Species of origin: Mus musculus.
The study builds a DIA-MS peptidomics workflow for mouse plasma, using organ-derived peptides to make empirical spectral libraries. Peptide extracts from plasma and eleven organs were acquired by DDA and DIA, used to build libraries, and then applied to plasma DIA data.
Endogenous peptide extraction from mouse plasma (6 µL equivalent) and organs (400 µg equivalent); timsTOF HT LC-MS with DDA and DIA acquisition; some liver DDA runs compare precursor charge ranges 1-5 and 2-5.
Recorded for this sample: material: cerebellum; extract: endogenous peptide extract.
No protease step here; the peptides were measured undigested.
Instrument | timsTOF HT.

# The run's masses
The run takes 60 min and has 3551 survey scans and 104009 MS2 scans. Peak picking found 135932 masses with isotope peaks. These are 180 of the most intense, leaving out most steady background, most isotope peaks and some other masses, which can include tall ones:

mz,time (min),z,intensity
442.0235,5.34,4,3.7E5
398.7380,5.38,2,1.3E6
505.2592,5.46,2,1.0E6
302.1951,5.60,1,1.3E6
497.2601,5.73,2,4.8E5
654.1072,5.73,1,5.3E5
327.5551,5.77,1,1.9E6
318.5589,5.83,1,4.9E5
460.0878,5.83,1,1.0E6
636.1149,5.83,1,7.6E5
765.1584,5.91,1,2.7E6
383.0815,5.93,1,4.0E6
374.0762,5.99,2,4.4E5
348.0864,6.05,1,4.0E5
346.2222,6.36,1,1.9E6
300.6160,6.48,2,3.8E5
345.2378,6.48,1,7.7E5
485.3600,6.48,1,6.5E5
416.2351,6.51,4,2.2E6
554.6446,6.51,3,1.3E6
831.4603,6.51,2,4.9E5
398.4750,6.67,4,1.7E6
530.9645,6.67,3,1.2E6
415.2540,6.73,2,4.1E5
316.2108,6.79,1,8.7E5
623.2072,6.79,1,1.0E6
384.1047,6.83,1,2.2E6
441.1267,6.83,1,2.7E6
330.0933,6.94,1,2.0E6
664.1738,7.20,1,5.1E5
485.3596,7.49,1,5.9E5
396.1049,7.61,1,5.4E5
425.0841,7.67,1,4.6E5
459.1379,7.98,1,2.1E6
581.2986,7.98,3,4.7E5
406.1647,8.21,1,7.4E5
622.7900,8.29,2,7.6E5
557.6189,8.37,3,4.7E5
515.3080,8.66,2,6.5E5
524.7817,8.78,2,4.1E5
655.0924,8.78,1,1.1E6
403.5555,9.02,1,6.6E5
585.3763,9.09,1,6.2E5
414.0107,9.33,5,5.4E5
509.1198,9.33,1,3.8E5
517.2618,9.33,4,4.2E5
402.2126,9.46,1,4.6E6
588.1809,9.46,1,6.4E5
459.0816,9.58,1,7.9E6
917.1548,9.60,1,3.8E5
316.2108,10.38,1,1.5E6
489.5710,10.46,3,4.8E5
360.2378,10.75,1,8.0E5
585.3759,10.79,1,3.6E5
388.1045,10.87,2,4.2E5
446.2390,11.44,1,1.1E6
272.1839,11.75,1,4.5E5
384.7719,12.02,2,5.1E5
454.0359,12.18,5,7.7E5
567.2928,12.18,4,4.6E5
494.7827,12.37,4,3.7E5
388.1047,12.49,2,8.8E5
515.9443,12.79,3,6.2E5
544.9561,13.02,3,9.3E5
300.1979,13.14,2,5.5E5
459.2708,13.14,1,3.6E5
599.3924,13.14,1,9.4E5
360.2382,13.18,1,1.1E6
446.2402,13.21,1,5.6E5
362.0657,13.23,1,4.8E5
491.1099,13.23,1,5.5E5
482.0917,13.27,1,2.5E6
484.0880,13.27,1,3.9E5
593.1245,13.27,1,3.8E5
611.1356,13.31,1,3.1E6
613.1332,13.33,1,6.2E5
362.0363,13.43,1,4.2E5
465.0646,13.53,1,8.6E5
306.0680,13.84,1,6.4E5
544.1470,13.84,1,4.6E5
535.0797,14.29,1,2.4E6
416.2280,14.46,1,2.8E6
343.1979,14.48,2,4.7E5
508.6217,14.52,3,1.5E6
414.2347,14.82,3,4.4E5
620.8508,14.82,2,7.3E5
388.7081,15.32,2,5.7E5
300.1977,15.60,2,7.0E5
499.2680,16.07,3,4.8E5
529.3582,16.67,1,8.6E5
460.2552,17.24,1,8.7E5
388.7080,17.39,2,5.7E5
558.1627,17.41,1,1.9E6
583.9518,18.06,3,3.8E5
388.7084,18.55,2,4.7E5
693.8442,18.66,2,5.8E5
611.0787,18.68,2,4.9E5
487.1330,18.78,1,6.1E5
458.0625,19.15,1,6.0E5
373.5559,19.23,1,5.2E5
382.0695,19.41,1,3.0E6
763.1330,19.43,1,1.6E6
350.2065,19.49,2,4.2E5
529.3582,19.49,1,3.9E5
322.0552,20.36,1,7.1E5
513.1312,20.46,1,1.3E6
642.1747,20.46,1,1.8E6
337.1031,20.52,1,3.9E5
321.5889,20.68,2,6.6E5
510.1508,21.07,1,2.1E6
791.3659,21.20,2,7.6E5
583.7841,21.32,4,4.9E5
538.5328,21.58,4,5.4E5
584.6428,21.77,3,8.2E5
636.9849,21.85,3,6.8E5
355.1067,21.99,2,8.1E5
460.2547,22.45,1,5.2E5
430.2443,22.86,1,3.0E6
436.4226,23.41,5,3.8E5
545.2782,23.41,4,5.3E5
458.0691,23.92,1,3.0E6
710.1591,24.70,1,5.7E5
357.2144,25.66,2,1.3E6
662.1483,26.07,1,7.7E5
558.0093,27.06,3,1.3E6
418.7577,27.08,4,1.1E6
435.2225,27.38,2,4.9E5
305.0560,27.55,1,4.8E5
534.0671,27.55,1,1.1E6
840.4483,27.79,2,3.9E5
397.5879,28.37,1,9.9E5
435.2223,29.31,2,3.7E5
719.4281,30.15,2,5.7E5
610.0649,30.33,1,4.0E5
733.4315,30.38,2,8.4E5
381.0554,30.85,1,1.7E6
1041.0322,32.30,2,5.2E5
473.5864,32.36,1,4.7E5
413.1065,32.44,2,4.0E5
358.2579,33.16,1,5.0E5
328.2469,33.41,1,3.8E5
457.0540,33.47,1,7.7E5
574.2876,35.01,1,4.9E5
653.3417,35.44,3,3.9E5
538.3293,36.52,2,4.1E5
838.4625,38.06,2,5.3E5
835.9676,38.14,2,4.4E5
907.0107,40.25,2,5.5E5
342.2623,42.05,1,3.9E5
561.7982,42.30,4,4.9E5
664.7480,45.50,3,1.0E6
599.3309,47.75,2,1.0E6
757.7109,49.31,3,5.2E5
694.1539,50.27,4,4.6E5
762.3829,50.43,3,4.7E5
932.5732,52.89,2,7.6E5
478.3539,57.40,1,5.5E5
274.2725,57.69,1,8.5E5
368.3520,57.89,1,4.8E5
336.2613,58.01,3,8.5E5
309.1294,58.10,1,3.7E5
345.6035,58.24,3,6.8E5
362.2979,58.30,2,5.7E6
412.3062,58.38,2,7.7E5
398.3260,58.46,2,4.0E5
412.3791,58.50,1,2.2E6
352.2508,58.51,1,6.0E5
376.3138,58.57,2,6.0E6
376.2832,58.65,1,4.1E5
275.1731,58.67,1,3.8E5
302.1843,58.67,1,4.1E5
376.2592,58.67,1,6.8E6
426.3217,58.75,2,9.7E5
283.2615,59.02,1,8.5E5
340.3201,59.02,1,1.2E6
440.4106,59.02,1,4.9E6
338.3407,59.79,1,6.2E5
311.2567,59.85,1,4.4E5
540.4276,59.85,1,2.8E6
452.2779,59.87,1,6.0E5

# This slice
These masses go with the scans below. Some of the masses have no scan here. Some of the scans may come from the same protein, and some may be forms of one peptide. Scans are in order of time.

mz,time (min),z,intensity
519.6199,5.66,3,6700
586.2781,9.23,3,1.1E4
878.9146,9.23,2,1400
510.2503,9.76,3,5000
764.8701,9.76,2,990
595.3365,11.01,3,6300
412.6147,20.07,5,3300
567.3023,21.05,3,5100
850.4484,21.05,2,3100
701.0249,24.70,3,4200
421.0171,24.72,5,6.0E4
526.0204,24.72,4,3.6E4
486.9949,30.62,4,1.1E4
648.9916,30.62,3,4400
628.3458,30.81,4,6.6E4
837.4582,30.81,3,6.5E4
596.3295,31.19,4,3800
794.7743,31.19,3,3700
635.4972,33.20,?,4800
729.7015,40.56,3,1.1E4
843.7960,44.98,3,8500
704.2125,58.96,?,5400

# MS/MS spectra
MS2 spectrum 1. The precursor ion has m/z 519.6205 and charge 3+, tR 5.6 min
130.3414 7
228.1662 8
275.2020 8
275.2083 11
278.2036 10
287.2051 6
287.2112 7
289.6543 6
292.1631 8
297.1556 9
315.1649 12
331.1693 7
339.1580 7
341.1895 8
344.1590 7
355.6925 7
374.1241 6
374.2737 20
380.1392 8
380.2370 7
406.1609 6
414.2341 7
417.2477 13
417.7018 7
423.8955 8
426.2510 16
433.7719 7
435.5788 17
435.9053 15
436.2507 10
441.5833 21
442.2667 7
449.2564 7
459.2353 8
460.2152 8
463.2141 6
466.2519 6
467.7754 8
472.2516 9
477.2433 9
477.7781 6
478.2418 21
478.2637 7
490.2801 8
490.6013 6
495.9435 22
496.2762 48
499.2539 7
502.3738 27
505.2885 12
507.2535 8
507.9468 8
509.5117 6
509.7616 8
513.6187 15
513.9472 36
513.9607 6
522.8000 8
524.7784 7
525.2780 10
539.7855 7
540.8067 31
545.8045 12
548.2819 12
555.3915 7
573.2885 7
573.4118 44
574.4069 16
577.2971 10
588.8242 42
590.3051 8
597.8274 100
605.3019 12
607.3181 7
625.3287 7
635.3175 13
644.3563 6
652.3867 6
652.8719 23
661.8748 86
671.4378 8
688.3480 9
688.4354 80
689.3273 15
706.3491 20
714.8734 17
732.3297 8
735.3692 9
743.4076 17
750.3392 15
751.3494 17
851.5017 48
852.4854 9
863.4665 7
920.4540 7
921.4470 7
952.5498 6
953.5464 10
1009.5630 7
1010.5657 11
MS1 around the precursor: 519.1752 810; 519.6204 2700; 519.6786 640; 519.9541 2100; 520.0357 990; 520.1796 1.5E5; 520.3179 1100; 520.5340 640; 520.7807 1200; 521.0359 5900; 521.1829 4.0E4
Annotation:
275.2083: y2+
374.2737: y3+
502.3738: y4+
573.4118: y5+
287.2051: y5++
688.4354: y6+
851.5017: y7+
426.2510: y7++
952.5498: y8+
1009.5630: y9+
505.2885: y9++
540.8067: y10++
597.8274: y11++
661.8748: y12++
441.5833: y12+++
743.4076: y13++
495.9435: y13+++
477.2433: b4+
548.2819: b5+
605.3019: b6+
706.3491: b7+
417.2477: y7-H2O++
467.7754: y8-H2O++
496.2762: y9-H2O++
588.8242: y11-H2O++
652.8719: y12-H2O++
459.2353: b4-H2O+
460.2152: b4-NH3+
688.3480: b7-H2O+
689.3273: b7-NH3+
513.6187: parent-H2O+++
513.9472: parent-NH3+++
292.1631: int YK
315.1649: int DAK
344.1590: int NAGT
414.2341: int DAKV
Likeliest peptide: AYKNAGTYDAKVKK
Estimated confidence: 0.99
Also possible: -

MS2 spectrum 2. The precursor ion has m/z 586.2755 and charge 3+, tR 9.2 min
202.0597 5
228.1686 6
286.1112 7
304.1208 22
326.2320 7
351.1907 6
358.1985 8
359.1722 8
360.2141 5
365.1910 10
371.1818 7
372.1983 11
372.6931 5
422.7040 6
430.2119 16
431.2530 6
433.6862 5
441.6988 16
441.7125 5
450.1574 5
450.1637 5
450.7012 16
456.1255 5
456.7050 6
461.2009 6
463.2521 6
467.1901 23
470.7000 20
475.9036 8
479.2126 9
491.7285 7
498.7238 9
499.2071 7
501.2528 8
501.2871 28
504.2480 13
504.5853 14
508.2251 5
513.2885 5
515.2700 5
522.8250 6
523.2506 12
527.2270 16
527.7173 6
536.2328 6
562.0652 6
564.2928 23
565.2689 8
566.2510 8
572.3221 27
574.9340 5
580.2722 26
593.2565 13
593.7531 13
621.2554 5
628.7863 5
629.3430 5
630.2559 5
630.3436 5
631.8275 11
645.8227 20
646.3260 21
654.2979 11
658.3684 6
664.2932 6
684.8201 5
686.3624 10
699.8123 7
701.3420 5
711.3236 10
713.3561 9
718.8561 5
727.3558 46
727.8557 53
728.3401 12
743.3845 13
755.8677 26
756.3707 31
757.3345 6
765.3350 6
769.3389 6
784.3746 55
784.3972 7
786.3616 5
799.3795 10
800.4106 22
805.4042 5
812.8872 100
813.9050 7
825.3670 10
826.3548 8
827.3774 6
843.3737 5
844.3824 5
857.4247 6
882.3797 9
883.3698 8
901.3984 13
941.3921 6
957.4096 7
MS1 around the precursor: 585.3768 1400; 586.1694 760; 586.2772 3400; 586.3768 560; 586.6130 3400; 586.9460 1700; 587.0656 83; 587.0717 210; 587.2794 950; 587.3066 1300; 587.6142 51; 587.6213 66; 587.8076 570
Annotation:
304.1208: y4+
467.1901: y5+
630.2559: y6+
786.3616: y7+
843.3737: y8+
450.7012: y9++
957.4096: y10+
479.2126: y10++
536.2328: y12++
593.2565: y14++
664.2932: y16++
699.8123: y17++
765.3350: y18++
228.1686: b2+
501.2871: b5+
572.3221: b6+
629.3430: b7+
686.3624: b8+
743.3845: b9+
372.1983: b9++
800.4106: b10+
857.4247: b11+
564.2928: b14++
645.8227: b15++
727.3558: b16++
755.8677: b17++
784.3746: b18++
812.8872: b19++
450.1637: y5-NH3+
769.3389: y7-NH3+
826.3548: y8-NH3+
883.3698: y9-NH3+
470.7000: y10-NH3++
499.2071: y11-NH3++
527.7173: y12-NH3++
658.3684: a8+
580.2722: parent-H2O+++
593.7531: y14++ isotope
646.3260: b15++ isotope
727.8557: b16++ isotope
756.3707: b17++ isotope
844.3824: y8+ isotope
Likeliest peptide: VKMAAAGGGGGGGRYYGGGN
Estimated confidence: 0.99
Also possible: -

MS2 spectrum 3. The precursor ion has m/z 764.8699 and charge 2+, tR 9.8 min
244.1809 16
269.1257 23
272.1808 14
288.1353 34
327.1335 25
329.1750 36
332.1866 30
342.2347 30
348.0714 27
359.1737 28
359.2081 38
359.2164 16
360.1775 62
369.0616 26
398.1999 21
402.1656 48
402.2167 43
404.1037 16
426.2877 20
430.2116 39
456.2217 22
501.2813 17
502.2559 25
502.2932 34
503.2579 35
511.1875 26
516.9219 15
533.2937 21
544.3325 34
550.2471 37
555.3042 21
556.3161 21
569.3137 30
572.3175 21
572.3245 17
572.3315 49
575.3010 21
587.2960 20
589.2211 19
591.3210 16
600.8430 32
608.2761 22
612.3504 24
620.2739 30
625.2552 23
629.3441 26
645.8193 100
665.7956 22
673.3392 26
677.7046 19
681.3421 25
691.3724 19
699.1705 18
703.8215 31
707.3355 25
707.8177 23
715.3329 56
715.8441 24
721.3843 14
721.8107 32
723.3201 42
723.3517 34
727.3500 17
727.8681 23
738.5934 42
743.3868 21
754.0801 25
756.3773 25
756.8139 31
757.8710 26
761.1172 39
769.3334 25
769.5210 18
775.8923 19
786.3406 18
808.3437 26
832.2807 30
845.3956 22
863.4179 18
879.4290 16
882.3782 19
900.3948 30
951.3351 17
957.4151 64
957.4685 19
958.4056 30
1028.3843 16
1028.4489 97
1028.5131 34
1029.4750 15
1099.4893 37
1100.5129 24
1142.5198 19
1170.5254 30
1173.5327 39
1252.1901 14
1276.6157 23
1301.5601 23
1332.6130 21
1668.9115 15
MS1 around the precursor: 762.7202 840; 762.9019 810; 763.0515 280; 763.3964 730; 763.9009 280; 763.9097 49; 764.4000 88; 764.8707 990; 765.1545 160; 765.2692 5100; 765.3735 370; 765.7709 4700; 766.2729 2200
Against scan 2, the neutral mass is about 228.08 Da lighter. The peaks in common include scan 2's b5+, b6+, b7+, b9+, b15++ and b16++. Shifted by that mass, divided by the ion's charge: that scan's y6+ to 402.1656 (y3+ here), y16++ to 550.2471 (y13++ here).
Annotation:
402.1656: y3+
786.3406: y8+
900.3948: y10+
957.4151: y11+
1028.4489: y12+
1099.4893: y13+
550.2471: y13++
1170.5254: y14+
1301.5601: y15+
715.3329: y16++
359.2081: b3+
501.2813: b5+
572.3245: b6+
629.3441: b7+
743.3868: b9+
645.8193: b15++
727.3500: b16++
769.3334: y8-NH3+
402.2167: int KMAA
Likeliest peptide: VKMAAAGGGGGGGRYYG
Estimated confidence: 0.99
Also possible: -

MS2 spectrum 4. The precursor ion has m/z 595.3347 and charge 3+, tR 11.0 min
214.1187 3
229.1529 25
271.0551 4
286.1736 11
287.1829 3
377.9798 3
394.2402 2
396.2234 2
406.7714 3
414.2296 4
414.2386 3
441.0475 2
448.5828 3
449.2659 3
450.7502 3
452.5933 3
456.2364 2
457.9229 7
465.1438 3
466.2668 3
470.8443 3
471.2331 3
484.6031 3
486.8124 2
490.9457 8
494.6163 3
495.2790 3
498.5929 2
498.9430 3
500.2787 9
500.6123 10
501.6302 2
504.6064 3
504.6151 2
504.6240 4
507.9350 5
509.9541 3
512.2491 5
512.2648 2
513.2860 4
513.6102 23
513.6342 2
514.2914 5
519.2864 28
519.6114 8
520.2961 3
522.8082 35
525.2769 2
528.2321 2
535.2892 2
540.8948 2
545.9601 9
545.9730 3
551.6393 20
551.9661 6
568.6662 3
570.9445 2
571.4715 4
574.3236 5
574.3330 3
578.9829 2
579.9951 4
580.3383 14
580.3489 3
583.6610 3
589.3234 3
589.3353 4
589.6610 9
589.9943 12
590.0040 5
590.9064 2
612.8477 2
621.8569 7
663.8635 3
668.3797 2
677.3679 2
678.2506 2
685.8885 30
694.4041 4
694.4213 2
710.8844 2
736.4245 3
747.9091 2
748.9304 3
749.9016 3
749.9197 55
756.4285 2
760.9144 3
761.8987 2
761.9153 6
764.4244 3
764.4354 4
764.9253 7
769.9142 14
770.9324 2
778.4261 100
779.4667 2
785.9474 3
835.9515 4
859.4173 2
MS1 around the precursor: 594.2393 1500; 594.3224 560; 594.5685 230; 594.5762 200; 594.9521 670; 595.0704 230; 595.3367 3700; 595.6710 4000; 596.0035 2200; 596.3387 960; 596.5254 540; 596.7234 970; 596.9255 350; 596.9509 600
Annotation:
229.1529: y2+
286.1736: y3+
414.2386: y4+
785.9474: y13++
214.1187: b2+
522.8082: b8++
621.8569: b10++
685.8885: b11++
749.9197: b12++
778.4261: b13++
396.2234: y4-H2O+
514.2914: b8-NH3++
612.8477: b10-H2O++
677.3679: b11-NH3++
769.9142: b13-NH3++
589.3353: parent-H2O+++
589.6610: parent-NH3+++
512.2491: int PTQQG
589.9943: parent-NH3+++ isotope
Likeliest peptide: NVKKRRFDPTQQGPI
Estimated confidence: 0.90
Also possible: -

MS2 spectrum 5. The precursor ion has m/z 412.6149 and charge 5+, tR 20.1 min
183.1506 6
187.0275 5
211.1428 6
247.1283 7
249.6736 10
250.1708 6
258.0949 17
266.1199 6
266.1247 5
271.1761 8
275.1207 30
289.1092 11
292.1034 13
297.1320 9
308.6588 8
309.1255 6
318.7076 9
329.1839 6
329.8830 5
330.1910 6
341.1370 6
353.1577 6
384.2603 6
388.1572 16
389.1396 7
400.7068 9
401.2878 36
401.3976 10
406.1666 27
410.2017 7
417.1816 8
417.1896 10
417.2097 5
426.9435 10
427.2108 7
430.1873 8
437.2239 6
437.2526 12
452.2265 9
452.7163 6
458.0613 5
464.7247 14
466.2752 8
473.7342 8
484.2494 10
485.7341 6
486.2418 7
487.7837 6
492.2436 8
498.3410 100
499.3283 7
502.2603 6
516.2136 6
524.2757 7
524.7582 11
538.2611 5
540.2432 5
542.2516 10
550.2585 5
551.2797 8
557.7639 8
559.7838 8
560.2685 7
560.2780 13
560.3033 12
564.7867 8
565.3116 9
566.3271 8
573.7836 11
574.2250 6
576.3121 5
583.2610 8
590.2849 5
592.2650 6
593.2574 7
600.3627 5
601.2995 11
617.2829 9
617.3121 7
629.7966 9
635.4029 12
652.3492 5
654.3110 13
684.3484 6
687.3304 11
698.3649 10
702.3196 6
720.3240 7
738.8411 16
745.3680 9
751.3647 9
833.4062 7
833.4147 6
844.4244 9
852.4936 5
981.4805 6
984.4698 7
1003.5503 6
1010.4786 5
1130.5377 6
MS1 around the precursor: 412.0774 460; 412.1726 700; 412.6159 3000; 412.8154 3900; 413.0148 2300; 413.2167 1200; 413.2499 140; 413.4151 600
Annotation:
401.2878: y3+
498.3410: y4+
249.6736: y4++
635.4029: y5+
406.1666: b3+
720.3240: b6+
833.4062: b7+
417.2097: b7++
485.7341: b8++
557.7639: b10++
271.1761: y2-NH3+
384.2603: y3-NH3+
388.1572: b3-H2O+
516.2136: b4-H2O+
702.3196: b6-H2O+
353.1577: int HQS
437.2526: int SVLH
452.2265: int HQSV
Likeliest peptide: MHHQSVLHSGYFHPLLR
Estimated confidence: 0.99
Also possible: -

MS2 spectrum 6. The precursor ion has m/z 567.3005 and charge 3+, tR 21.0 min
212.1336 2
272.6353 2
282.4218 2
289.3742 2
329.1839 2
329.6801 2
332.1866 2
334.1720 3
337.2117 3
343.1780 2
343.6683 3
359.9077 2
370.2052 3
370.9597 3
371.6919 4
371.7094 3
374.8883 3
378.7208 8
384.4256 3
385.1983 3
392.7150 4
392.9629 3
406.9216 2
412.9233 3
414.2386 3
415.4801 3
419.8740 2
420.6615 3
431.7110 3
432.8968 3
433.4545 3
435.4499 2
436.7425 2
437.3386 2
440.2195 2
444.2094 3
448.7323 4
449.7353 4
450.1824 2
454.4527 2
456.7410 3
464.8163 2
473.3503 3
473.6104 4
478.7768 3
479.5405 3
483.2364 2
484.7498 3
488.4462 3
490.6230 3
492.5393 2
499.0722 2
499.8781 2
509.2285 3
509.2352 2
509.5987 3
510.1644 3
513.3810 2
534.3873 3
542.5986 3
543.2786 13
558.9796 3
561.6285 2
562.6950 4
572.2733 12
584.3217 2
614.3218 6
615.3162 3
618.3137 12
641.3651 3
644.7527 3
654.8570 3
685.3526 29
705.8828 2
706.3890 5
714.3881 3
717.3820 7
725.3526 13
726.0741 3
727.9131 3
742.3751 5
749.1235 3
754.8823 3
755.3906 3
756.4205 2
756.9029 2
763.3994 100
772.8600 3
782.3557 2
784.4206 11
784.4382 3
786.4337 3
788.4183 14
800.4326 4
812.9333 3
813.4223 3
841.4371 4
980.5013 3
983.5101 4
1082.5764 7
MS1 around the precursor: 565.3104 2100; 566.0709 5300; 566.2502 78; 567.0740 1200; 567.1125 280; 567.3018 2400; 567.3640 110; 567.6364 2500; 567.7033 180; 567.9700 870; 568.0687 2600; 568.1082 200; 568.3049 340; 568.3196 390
Annotation:
618.3137: y6+
717.3820: y7+
788.4183: y8+
572.2733: b5+
685.3526: b6+
343.1780: b6++
784.4206: b7+
392.7150: b7++
456.7410: b8++
983.5101: b9+
1082.5764: b10+
641.3651: b12++
705.8828: b13++
763.3994: b14++
812.9333: b15++
449.7353: y9-H2O++
813.4223: y15-NH3++
334.1720: b6-H2O++
754.8823: b14-NH3++
561.6285: parent-NH3+++
329.1839: int KAE
444.2094: int KAED
755.3906: b14-NH3++ isotope
Likeliest peptide: GKEQELVQAVKAEDVG
Estimated confidence: 0.99
Also possible: -

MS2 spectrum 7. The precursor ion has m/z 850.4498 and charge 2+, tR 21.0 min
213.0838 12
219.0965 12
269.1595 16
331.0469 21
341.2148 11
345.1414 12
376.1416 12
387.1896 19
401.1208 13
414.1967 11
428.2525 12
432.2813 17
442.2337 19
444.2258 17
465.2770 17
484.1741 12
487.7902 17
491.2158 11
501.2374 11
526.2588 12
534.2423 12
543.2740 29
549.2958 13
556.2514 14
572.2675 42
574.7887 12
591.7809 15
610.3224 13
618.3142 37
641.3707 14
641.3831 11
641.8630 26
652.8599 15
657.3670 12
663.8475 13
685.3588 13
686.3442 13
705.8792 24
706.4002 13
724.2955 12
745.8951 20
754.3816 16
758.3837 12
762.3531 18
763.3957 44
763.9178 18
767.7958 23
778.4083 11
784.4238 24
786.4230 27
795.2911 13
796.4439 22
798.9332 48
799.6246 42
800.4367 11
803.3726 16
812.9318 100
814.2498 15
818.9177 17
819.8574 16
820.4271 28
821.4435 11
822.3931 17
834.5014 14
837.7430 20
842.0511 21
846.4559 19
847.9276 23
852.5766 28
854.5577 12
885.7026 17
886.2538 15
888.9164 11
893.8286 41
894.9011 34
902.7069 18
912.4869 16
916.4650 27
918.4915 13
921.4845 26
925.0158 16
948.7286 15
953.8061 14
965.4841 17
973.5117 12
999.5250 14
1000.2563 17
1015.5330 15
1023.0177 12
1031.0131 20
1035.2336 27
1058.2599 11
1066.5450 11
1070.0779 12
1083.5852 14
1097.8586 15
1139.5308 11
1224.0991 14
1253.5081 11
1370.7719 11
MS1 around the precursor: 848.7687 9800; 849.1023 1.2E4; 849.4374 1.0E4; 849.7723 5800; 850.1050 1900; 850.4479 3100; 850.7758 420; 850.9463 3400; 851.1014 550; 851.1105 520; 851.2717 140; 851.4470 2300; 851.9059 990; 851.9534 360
Same neutral mass as scan 6, in a different charge state and at about the same time. The peaks in common include that scan's b5+, b6+, b7+, b12++, b13++, b14++, b15++ and y6+.
Annotation:
618.3142: y6+
916.4650: y9+
1015.5330: y10+
572.2675: b5+
685.3588: b6+
784.4238: b7+
912.4869: b8+
641.3707: b12++
705.8792: b13++
763.3957: b14++
812.9318: b15++
754.3816: b14-H2O++
428.2525: int VKAE
Likeliest peptide: GKEQELVQAVKAEDVG
Estimated confidence: 0.99
Also possible: -

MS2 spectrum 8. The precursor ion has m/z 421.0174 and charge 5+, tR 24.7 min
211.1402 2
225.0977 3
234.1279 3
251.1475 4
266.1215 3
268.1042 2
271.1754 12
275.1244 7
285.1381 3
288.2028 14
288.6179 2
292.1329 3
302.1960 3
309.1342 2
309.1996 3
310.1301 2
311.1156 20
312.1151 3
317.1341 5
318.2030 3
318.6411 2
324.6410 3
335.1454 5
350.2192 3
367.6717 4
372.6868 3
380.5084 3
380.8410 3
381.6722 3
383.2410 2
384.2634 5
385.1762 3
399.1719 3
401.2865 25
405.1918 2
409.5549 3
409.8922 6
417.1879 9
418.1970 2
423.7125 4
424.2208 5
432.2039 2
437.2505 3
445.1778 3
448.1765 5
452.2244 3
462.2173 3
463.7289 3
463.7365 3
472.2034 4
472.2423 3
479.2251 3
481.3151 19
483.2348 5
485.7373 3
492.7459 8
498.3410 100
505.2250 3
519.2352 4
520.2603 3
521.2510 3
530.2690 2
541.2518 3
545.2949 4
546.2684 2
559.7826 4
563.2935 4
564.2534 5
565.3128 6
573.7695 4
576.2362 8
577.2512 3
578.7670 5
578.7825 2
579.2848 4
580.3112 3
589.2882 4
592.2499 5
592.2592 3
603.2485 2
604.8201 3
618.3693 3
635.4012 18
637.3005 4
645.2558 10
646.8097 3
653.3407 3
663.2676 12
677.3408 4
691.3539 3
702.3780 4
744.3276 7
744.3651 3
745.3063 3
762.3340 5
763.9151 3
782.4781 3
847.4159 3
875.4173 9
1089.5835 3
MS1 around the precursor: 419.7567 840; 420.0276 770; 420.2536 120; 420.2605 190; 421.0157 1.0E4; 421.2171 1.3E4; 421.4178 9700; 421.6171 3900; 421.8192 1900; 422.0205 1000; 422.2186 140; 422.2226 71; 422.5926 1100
Relative to scan 5, the neutral mass is about 42.01 Da heavier. The peaks in common include that scan's y3+, y4+ and y5+. Moved by the same mass, divided by the ion's charge: that scan's b3+ to 448.1765, b6+ to 762.3340, b7+ to 875.4173, b10++ to 578.7670.
Annotation:
288.2028: y2+
401.2865: y3+
498.3410: y4+
635.4012: y5+
318.2030: y5++
782.4781: y6+
1089.5835: y9+
545.2949: y9++
409.5549: y10+++
311.1156: b2+
448.1765: b3+
576.2362: b4+
288.6179: b4++
663.2676: b5+
762.3340: b6+
381.6722: b6++
875.4173: b7+
578.7670: b10++
271.1754: y2-NH3+
384.2634: y3-NH3+
481.3151: y4-NH3+
618.3693: y5-NH3+
604.8201: y10-H2O++
645.2558: b5-H2O+
744.3276: b6-H2O+
745.3063: b6-NH3+
541.2518: b9-H2O++
225.0977: int HS
275.1244: int HH
350.2192: int VLH
437.2505: int SVLH
452.2244: int HQSV
Likeliest peptide: (ac)-MHHQSVLHSGYFHPLLR
Estimated confidence: 0.99
Also possible: -

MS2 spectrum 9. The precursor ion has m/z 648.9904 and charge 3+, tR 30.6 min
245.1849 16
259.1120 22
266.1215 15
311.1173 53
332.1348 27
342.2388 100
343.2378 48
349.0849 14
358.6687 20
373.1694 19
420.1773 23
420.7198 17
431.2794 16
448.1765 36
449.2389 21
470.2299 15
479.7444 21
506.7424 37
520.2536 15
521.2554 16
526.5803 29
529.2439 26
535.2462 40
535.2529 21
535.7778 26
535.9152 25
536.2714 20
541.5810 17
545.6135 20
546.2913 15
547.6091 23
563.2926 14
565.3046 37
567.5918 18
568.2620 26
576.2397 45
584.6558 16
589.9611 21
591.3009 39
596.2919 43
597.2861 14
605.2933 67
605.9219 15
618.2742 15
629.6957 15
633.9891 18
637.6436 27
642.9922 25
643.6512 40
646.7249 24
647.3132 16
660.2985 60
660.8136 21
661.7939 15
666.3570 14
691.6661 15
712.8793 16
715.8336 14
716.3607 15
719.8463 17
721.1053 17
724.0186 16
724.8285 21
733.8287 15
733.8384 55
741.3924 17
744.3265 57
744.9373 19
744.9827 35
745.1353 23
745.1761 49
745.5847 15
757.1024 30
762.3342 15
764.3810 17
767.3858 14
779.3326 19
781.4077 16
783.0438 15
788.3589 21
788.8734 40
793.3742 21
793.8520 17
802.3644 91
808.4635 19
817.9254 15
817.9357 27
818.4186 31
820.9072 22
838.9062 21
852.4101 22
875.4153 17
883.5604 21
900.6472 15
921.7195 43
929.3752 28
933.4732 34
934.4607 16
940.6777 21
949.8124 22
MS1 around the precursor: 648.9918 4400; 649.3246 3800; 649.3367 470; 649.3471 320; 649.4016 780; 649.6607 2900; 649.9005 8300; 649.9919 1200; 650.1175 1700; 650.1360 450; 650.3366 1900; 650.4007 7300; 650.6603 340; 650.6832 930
Against scan 8, this peptide measures about 156.10 Da lighter. The peaks in common include scan 8's b2+, b3+, b4+, b6+ and b7+. Shifted by that mass: scan 8's y3+ to 245.1849 (y2+ here), y4+ to 342.2388 (y3+ here), y9+ to 933.4732 (y8+ here).
Annotation:
245.1849: y2+
342.2388: y3+
933.4732: y8+
535.7778: y9++
817.9254: y14++
311.1173: b2+
448.1765: b3+
576.2397: b4+
332.1348: b5++
762.3342: b6+
875.4153: b7+
506.7424: b8++
660.2985: b11++
733.8384: b12++
802.3644: b13++
744.3265: b6-H2O+
724.8285: b12-H2O++
793.3742: b13-H2O++
793.8520: b13-NH3++
420.1773: a3+
642.9922: parent-H2O+++
Likeliest peptide: (ac)-MHHQSVLHSGYFHPLL
Estimated confidence: 0.99
Also possible: -

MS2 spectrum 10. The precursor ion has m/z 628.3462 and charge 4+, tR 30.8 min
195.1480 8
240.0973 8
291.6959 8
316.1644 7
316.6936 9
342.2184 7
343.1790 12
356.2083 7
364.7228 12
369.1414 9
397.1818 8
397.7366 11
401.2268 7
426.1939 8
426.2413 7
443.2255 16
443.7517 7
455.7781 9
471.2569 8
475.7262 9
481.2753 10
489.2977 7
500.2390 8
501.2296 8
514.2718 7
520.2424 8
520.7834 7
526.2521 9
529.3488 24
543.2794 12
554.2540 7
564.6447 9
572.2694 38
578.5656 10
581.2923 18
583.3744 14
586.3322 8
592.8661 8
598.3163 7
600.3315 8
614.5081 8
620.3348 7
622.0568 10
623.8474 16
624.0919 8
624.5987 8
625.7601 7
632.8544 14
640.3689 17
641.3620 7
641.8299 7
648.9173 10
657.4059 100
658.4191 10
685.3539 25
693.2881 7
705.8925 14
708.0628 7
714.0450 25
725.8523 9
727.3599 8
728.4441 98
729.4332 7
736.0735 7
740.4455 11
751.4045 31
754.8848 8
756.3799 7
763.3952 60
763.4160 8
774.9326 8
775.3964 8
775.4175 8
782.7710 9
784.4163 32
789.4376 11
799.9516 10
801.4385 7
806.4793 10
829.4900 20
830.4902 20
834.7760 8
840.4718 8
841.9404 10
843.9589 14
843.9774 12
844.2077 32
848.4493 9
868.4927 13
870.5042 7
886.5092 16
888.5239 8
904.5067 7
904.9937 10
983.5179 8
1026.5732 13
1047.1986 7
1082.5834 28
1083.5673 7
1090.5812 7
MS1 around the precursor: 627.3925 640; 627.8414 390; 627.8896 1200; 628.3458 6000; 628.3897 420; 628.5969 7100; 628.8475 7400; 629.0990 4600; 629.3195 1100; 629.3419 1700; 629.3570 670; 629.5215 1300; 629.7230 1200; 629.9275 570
Compared with scan 7, the neutral mass is about 810.47 Da heavier. The peaks in common include that scan's b5+, b6+, b7+, b12++, b13++ and b14++.
Annotation:
529.3488: y4+
657.4059: y5+
728.4441: y6+
364.7228: y6++
829.4900: y7+
886.5092: y8+
443.7517: y8++
799.9516: y15++
443.2255: b4+
572.2694: b5+
685.3539: b6+
343.1790: b6++
784.4163: b7+
983.5179: b9+
1082.5834: b10+
641.3620: b12++
705.8925: b13++
763.3952: b14++
640.3689: y5-NH3+
356.2083: y6-NH3++
868.4927: y8-H2O+
1083.5673: y10-NH3+
904.5067: y17-H2O++
904.9937: y17-NH3++
426.1939: b4-NH3+
554.2540: b5-H2O+
632.8544: b12-NH3++
754.8848: b14-NH3++
623.8474: parent-H2O++++
624.0919: parent-NH3++++
500.2390: int EQEL
830.4902: y7+ isotope
Likeliest peptide: GKEQELVQAVKAEDVGTAQRLLQ
Estimated confidence: 0.99
Also possible: -

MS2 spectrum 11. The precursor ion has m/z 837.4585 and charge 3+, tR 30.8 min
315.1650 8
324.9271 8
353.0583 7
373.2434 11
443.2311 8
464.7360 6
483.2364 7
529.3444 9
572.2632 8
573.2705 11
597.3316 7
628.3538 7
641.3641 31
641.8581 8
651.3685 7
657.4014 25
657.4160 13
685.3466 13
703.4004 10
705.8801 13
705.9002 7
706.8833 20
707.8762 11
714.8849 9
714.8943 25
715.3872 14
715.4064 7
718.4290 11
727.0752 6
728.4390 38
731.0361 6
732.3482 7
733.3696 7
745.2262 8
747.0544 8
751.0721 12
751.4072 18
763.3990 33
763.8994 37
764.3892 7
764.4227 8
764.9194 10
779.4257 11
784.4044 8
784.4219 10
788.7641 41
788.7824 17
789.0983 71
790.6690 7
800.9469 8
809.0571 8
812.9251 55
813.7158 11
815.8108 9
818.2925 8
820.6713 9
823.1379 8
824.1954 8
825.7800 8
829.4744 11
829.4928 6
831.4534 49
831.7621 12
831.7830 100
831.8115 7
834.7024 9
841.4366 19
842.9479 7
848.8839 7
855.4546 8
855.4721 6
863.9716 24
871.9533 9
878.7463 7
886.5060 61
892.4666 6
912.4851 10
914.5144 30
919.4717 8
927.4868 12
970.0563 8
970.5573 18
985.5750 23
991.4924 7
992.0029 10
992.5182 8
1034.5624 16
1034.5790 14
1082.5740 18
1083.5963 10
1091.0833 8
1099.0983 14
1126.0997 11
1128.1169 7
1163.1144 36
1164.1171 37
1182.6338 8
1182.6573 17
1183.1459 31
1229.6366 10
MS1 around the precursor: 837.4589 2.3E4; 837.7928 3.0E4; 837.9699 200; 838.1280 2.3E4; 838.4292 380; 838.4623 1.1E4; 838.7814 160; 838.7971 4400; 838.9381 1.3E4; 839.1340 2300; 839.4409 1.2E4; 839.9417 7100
Same neutral mass as scan 10, at another charge and at about the same time. The peaks in common include scan 10's b12++, b13++, b14++, y4+, y5+, y6+, y7+ and y8+.
Annotation:
373.2434: y3+
529.3444: y4+
657.4014: y5+
728.4390: y6+
829.4928: y7+
886.5060: y8+
985.5750: y9+
1229.6366: y11+
714.8943: y13++
764.4227: y14++
863.9716: y16++
970.0563: y18++
1034.5790: y19++
1163.1144: y21++
315.1650: b3+
443.2311: b4+
572.2632: b5+
685.3466: b6+
784.4219: b7+
912.4851: b8+
1082.5740: b10+
641.3641: b12++
705.8801: b13++
763.3990: b14++
812.9251: b15++
841.4366: b16++
927.4868: b18++
1126.0997: b21++
1182.6573: b22++
1083.5963: y10-NH3+
855.4546: y16-NH3++
597.3316: b11-NH3++
831.4534: parent-H2O+++
831.7830: parent-NH3+++
763.8994: b14++ isotope
764.9194: y14++ isotope
970.5573: y18++ isotope
Likeliest peptide: GKEQELVQAVKAEDVGTAQRLLQ
Estimated confidence: 0.99
Also possible: -

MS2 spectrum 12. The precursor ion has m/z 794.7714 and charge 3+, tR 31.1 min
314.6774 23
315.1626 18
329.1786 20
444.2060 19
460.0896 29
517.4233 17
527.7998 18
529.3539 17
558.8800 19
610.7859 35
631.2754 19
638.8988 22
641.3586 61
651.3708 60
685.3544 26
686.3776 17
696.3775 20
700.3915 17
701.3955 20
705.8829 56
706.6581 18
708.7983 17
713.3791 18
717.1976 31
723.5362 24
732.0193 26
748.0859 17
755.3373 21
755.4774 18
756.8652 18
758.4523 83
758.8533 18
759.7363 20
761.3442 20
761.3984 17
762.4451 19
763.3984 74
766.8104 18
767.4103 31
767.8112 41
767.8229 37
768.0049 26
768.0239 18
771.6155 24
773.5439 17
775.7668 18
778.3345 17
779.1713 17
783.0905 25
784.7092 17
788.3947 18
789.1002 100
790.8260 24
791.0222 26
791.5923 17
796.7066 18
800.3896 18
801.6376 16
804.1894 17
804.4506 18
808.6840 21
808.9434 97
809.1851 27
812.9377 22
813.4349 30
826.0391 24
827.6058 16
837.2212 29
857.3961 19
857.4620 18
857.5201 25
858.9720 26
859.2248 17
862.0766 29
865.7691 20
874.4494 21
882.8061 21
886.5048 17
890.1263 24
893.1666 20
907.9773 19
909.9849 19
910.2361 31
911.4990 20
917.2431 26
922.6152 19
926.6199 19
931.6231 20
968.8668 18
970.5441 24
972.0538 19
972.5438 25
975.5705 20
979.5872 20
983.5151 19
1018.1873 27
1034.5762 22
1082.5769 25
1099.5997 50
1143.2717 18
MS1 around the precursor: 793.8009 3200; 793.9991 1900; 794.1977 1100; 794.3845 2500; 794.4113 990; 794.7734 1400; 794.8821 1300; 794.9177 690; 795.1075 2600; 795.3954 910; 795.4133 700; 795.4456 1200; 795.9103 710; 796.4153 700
Against scan 11, this peptide measures about 128.06 Da lighter. Recurring here: scan 11's b3+, b6+, b10+, b12++, b13++, b14++ and b15++. Moved by the same mass, divided by the ion's charge: scan 11's y8+ to 758.4523 (y7+ here), y9+ to 857.5201 (y8+ here), y14++ to 700.3915 (y13++ here), y19++ to 970.5441 (y18++ here).
Annotation:
529.3539: y4+
758.4523: y7+
857.5201: y8+
972.5438: y9+
700.3915: y13++
970.5441: y18++
1034.5762: y19++
775.7668: y21+++
315.1626: b3+
685.3544: b6+
983.5151: b9+
1082.5769: b10+
641.3586: b12++
705.8829: b13++
763.3984: b14++
812.9377: b15++
789.1002: parent-NH3+++
444.2060: int KAED
813.4349: b15++ isotope
Likeliest peptide: GKEQELVQAVKAEDVGTAQRLL
Estimated confidence: 0.90
Also possible: -

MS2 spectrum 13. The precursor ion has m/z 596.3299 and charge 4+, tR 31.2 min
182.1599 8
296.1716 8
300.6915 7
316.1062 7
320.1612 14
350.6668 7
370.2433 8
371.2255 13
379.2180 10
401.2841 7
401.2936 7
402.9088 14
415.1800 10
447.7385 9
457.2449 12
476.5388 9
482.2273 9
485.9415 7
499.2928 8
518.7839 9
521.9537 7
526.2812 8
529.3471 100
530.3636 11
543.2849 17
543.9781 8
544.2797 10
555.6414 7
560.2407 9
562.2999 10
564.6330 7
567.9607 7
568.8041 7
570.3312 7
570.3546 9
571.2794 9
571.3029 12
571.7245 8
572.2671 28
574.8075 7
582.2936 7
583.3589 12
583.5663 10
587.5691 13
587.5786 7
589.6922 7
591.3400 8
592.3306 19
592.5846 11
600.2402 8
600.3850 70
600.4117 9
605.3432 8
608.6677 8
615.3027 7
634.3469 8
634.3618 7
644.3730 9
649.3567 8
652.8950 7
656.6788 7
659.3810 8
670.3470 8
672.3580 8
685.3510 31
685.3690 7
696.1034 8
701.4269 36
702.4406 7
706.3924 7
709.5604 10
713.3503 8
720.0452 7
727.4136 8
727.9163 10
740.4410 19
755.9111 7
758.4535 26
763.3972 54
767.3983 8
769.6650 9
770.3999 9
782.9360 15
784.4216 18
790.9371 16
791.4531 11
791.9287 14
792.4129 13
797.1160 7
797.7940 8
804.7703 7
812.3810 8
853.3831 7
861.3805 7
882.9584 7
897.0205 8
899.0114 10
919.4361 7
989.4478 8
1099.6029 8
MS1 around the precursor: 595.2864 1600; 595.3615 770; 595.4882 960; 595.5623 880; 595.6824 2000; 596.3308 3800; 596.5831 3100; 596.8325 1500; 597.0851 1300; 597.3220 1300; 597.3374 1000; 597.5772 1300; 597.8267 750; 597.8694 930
Same neutral mass as scan 12, in a different charge state and at about the same time. Shared peaks include scan 12's b6+, b14++, y4+ and y7+.
Annotation:
401.2841: y3+
529.3471: y4+
600.3850: y5+
300.6915: y5++
701.4269: y6+
758.4535: y7+
572.2671: b5+
685.3510: b6+
784.4216: b7+
763.3972: b14++
583.3589: y5-NH3+
740.4410: y7-H2O+
727.4136: y14-NH3++
790.9371: y15-H2O++
897.0205: y17-H2O++
767.3983: b7-NH3+
447.7385: b8-H2O++
882.9584: b17-H2O++
370.2433: int AVKA
415.1800: int AEDV
727.9163: y14-NH3++ isotope
Likeliest peptide: GKEQELVQAVKAEDVGTAQRLL
Estimated confidence: 0.90
Also possible: -

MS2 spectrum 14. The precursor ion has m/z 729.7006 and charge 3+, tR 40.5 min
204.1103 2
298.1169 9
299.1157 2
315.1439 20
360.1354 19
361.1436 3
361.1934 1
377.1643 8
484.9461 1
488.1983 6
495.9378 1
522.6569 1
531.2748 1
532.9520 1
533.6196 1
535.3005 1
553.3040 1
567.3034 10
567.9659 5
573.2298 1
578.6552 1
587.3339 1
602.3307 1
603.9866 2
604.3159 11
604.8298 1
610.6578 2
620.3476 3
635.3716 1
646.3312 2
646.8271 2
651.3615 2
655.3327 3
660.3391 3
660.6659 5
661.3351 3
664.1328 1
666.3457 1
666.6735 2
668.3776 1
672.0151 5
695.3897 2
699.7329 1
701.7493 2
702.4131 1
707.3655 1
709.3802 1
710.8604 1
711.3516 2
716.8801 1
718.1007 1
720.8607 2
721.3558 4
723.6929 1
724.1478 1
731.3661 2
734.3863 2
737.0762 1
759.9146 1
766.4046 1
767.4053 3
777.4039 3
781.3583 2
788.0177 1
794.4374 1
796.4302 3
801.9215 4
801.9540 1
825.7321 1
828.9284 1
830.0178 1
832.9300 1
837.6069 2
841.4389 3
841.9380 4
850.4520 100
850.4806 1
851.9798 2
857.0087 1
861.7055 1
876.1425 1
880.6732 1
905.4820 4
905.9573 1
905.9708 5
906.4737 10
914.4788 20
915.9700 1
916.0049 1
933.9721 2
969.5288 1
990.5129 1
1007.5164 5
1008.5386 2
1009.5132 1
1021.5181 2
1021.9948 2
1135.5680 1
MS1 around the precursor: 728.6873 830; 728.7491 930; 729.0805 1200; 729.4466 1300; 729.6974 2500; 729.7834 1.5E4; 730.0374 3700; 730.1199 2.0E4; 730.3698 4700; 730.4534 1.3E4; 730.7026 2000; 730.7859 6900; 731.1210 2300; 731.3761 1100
Annotation:
620.3476: y5+
767.4053: y6+
651.3615: y10++
766.4046: y12++
801.9215: y13++
850.4520: y14++
567.3034: y14+++
914.4788: y15++
1007.5164: y16++
672.0151: y16+++
360.1354: b2+
488.1983: b3+
602.3307: y5-H2O+
707.3655: y11-NH3++
841.4389: y14-H2O++
841.9380: y14-NH3++
905.4820: y15-H2O++
905.9708: y15-NH3++
723.6929: parent-H2O+++
315.1439: int WQ
906.4737: y15-NH3++ isotope
Likeliest peptide: (ac)-MWQPATERLQHFQTMLK
Estimated confidence: 0.99
Also possible: -

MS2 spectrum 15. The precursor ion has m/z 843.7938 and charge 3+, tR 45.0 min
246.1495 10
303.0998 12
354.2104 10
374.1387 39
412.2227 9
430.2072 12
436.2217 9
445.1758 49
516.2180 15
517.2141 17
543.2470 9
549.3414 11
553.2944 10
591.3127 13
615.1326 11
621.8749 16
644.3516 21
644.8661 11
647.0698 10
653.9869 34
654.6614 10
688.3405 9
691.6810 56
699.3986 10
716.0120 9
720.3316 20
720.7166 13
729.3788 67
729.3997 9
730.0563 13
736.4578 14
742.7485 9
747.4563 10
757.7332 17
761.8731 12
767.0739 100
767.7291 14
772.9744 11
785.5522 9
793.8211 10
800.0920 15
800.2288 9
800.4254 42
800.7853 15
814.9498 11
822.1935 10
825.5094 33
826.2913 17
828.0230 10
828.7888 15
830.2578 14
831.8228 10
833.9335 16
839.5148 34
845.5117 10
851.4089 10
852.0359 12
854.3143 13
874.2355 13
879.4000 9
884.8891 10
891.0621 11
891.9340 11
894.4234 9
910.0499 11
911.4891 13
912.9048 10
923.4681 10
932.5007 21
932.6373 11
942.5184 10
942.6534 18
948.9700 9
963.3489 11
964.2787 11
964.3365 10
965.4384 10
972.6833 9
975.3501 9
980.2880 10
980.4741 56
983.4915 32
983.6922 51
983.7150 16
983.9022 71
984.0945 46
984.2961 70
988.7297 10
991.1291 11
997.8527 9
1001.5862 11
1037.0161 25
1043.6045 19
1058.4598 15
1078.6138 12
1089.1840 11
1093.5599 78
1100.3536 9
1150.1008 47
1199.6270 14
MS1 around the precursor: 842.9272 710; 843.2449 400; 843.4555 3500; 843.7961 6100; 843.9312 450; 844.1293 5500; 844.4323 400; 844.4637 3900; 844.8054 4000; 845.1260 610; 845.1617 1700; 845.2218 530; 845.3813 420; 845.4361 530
Annotation:
736.4578: y14++
1078.6138: y21++
303.0998: b2+
374.1387: b3+
445.1758: b4+
516.2180: b5+
1058.4598: b10+
720.3316: b14++
980.4741: b19++
1037.0161: b20++
1093.5599: b21++
1150.1008: b22++
1199.6270: b23++
Likeliest peptide: (ac)-MEAAAGERAEPGNLAGVRHIILVL
Estimated confidence: 0.90
Also possible: -

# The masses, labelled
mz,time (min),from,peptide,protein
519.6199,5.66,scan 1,AYKNAGTYDAKVKK,Tppp3
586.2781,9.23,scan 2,VKMAAAGGGGGGGRYYGGGN,Hnrnpl
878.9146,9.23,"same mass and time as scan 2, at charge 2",VKMAAAGGGGGGGRYYGGGN,Hnrnpl
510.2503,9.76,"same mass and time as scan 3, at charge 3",VKMAAAGGGGGGGRYYG,Hnrnpl
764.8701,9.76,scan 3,VKMAAAGGGGGGGRYYG,Hnrnpl
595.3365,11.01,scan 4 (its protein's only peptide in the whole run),NVKKRRFDPTQQGPI,Adam23 (rests on one peptide)
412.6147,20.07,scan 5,MHHQSVLHSGYFHPLLR,Alad
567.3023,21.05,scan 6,GKEQELVQAVKAEDVG,Caskin1
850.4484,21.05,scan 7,GKEQELVQAVKAEDVG,Caskin1
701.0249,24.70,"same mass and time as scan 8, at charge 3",(ac)-MHHQSVLHSGYFHPLLR,Alad
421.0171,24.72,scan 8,(ac)-MHHQSVLHSGYFHPLLR,Alad
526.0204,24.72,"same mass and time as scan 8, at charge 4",(ac)-MHHQSVLHSGYFHPLLR,Alad
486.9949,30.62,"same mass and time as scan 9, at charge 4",(ac)-MHHQSVLHSGYFHPLL,Alad
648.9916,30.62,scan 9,(ac)-MHHQSVLHSGYFHPLL,Alad
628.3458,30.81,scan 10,GKEQELVQAVKAEDVGTAQRLLQ,Caskin1
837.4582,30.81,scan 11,GKEQELVQAVKAEDVGTAQRLLQ,Caskin1
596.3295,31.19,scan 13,GKEQELVQAVKAEDVGTAQRLL,Caskin1
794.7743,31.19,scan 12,GKEQELVQAVKAEDVGTAQRLL,Caskin1
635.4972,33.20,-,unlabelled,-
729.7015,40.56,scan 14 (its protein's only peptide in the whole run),(ac)-MWQPATERLQHFQTMLK,Pid1 (rests on one peptide)
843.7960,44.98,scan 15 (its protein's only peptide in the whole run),(ac)-MEAAAGERAEPGNLAGVRHIILVL,Nubp2 (rests on one peptide)
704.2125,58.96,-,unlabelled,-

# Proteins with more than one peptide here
- Scans 2 and 3: 2 peptides of Heterogeneous nuclear ribonucleoprotein L (Hnrnpl, Q8R081). These scans cover residues 33-52 of its 586 residues.
- Scans 5, 8 and 9: 2 peptides of Delta-aminolevulinic acid dehydratase (Alad, P10518). These scans cover residues 1-17 of its 330 residues.
- Scans 6, 7, 10, 11, 12 and 13: 3 peptides of Caskin-1 (Caskin1, Q6P9K8). These scans cover residues 2-24 of its 1431 residues.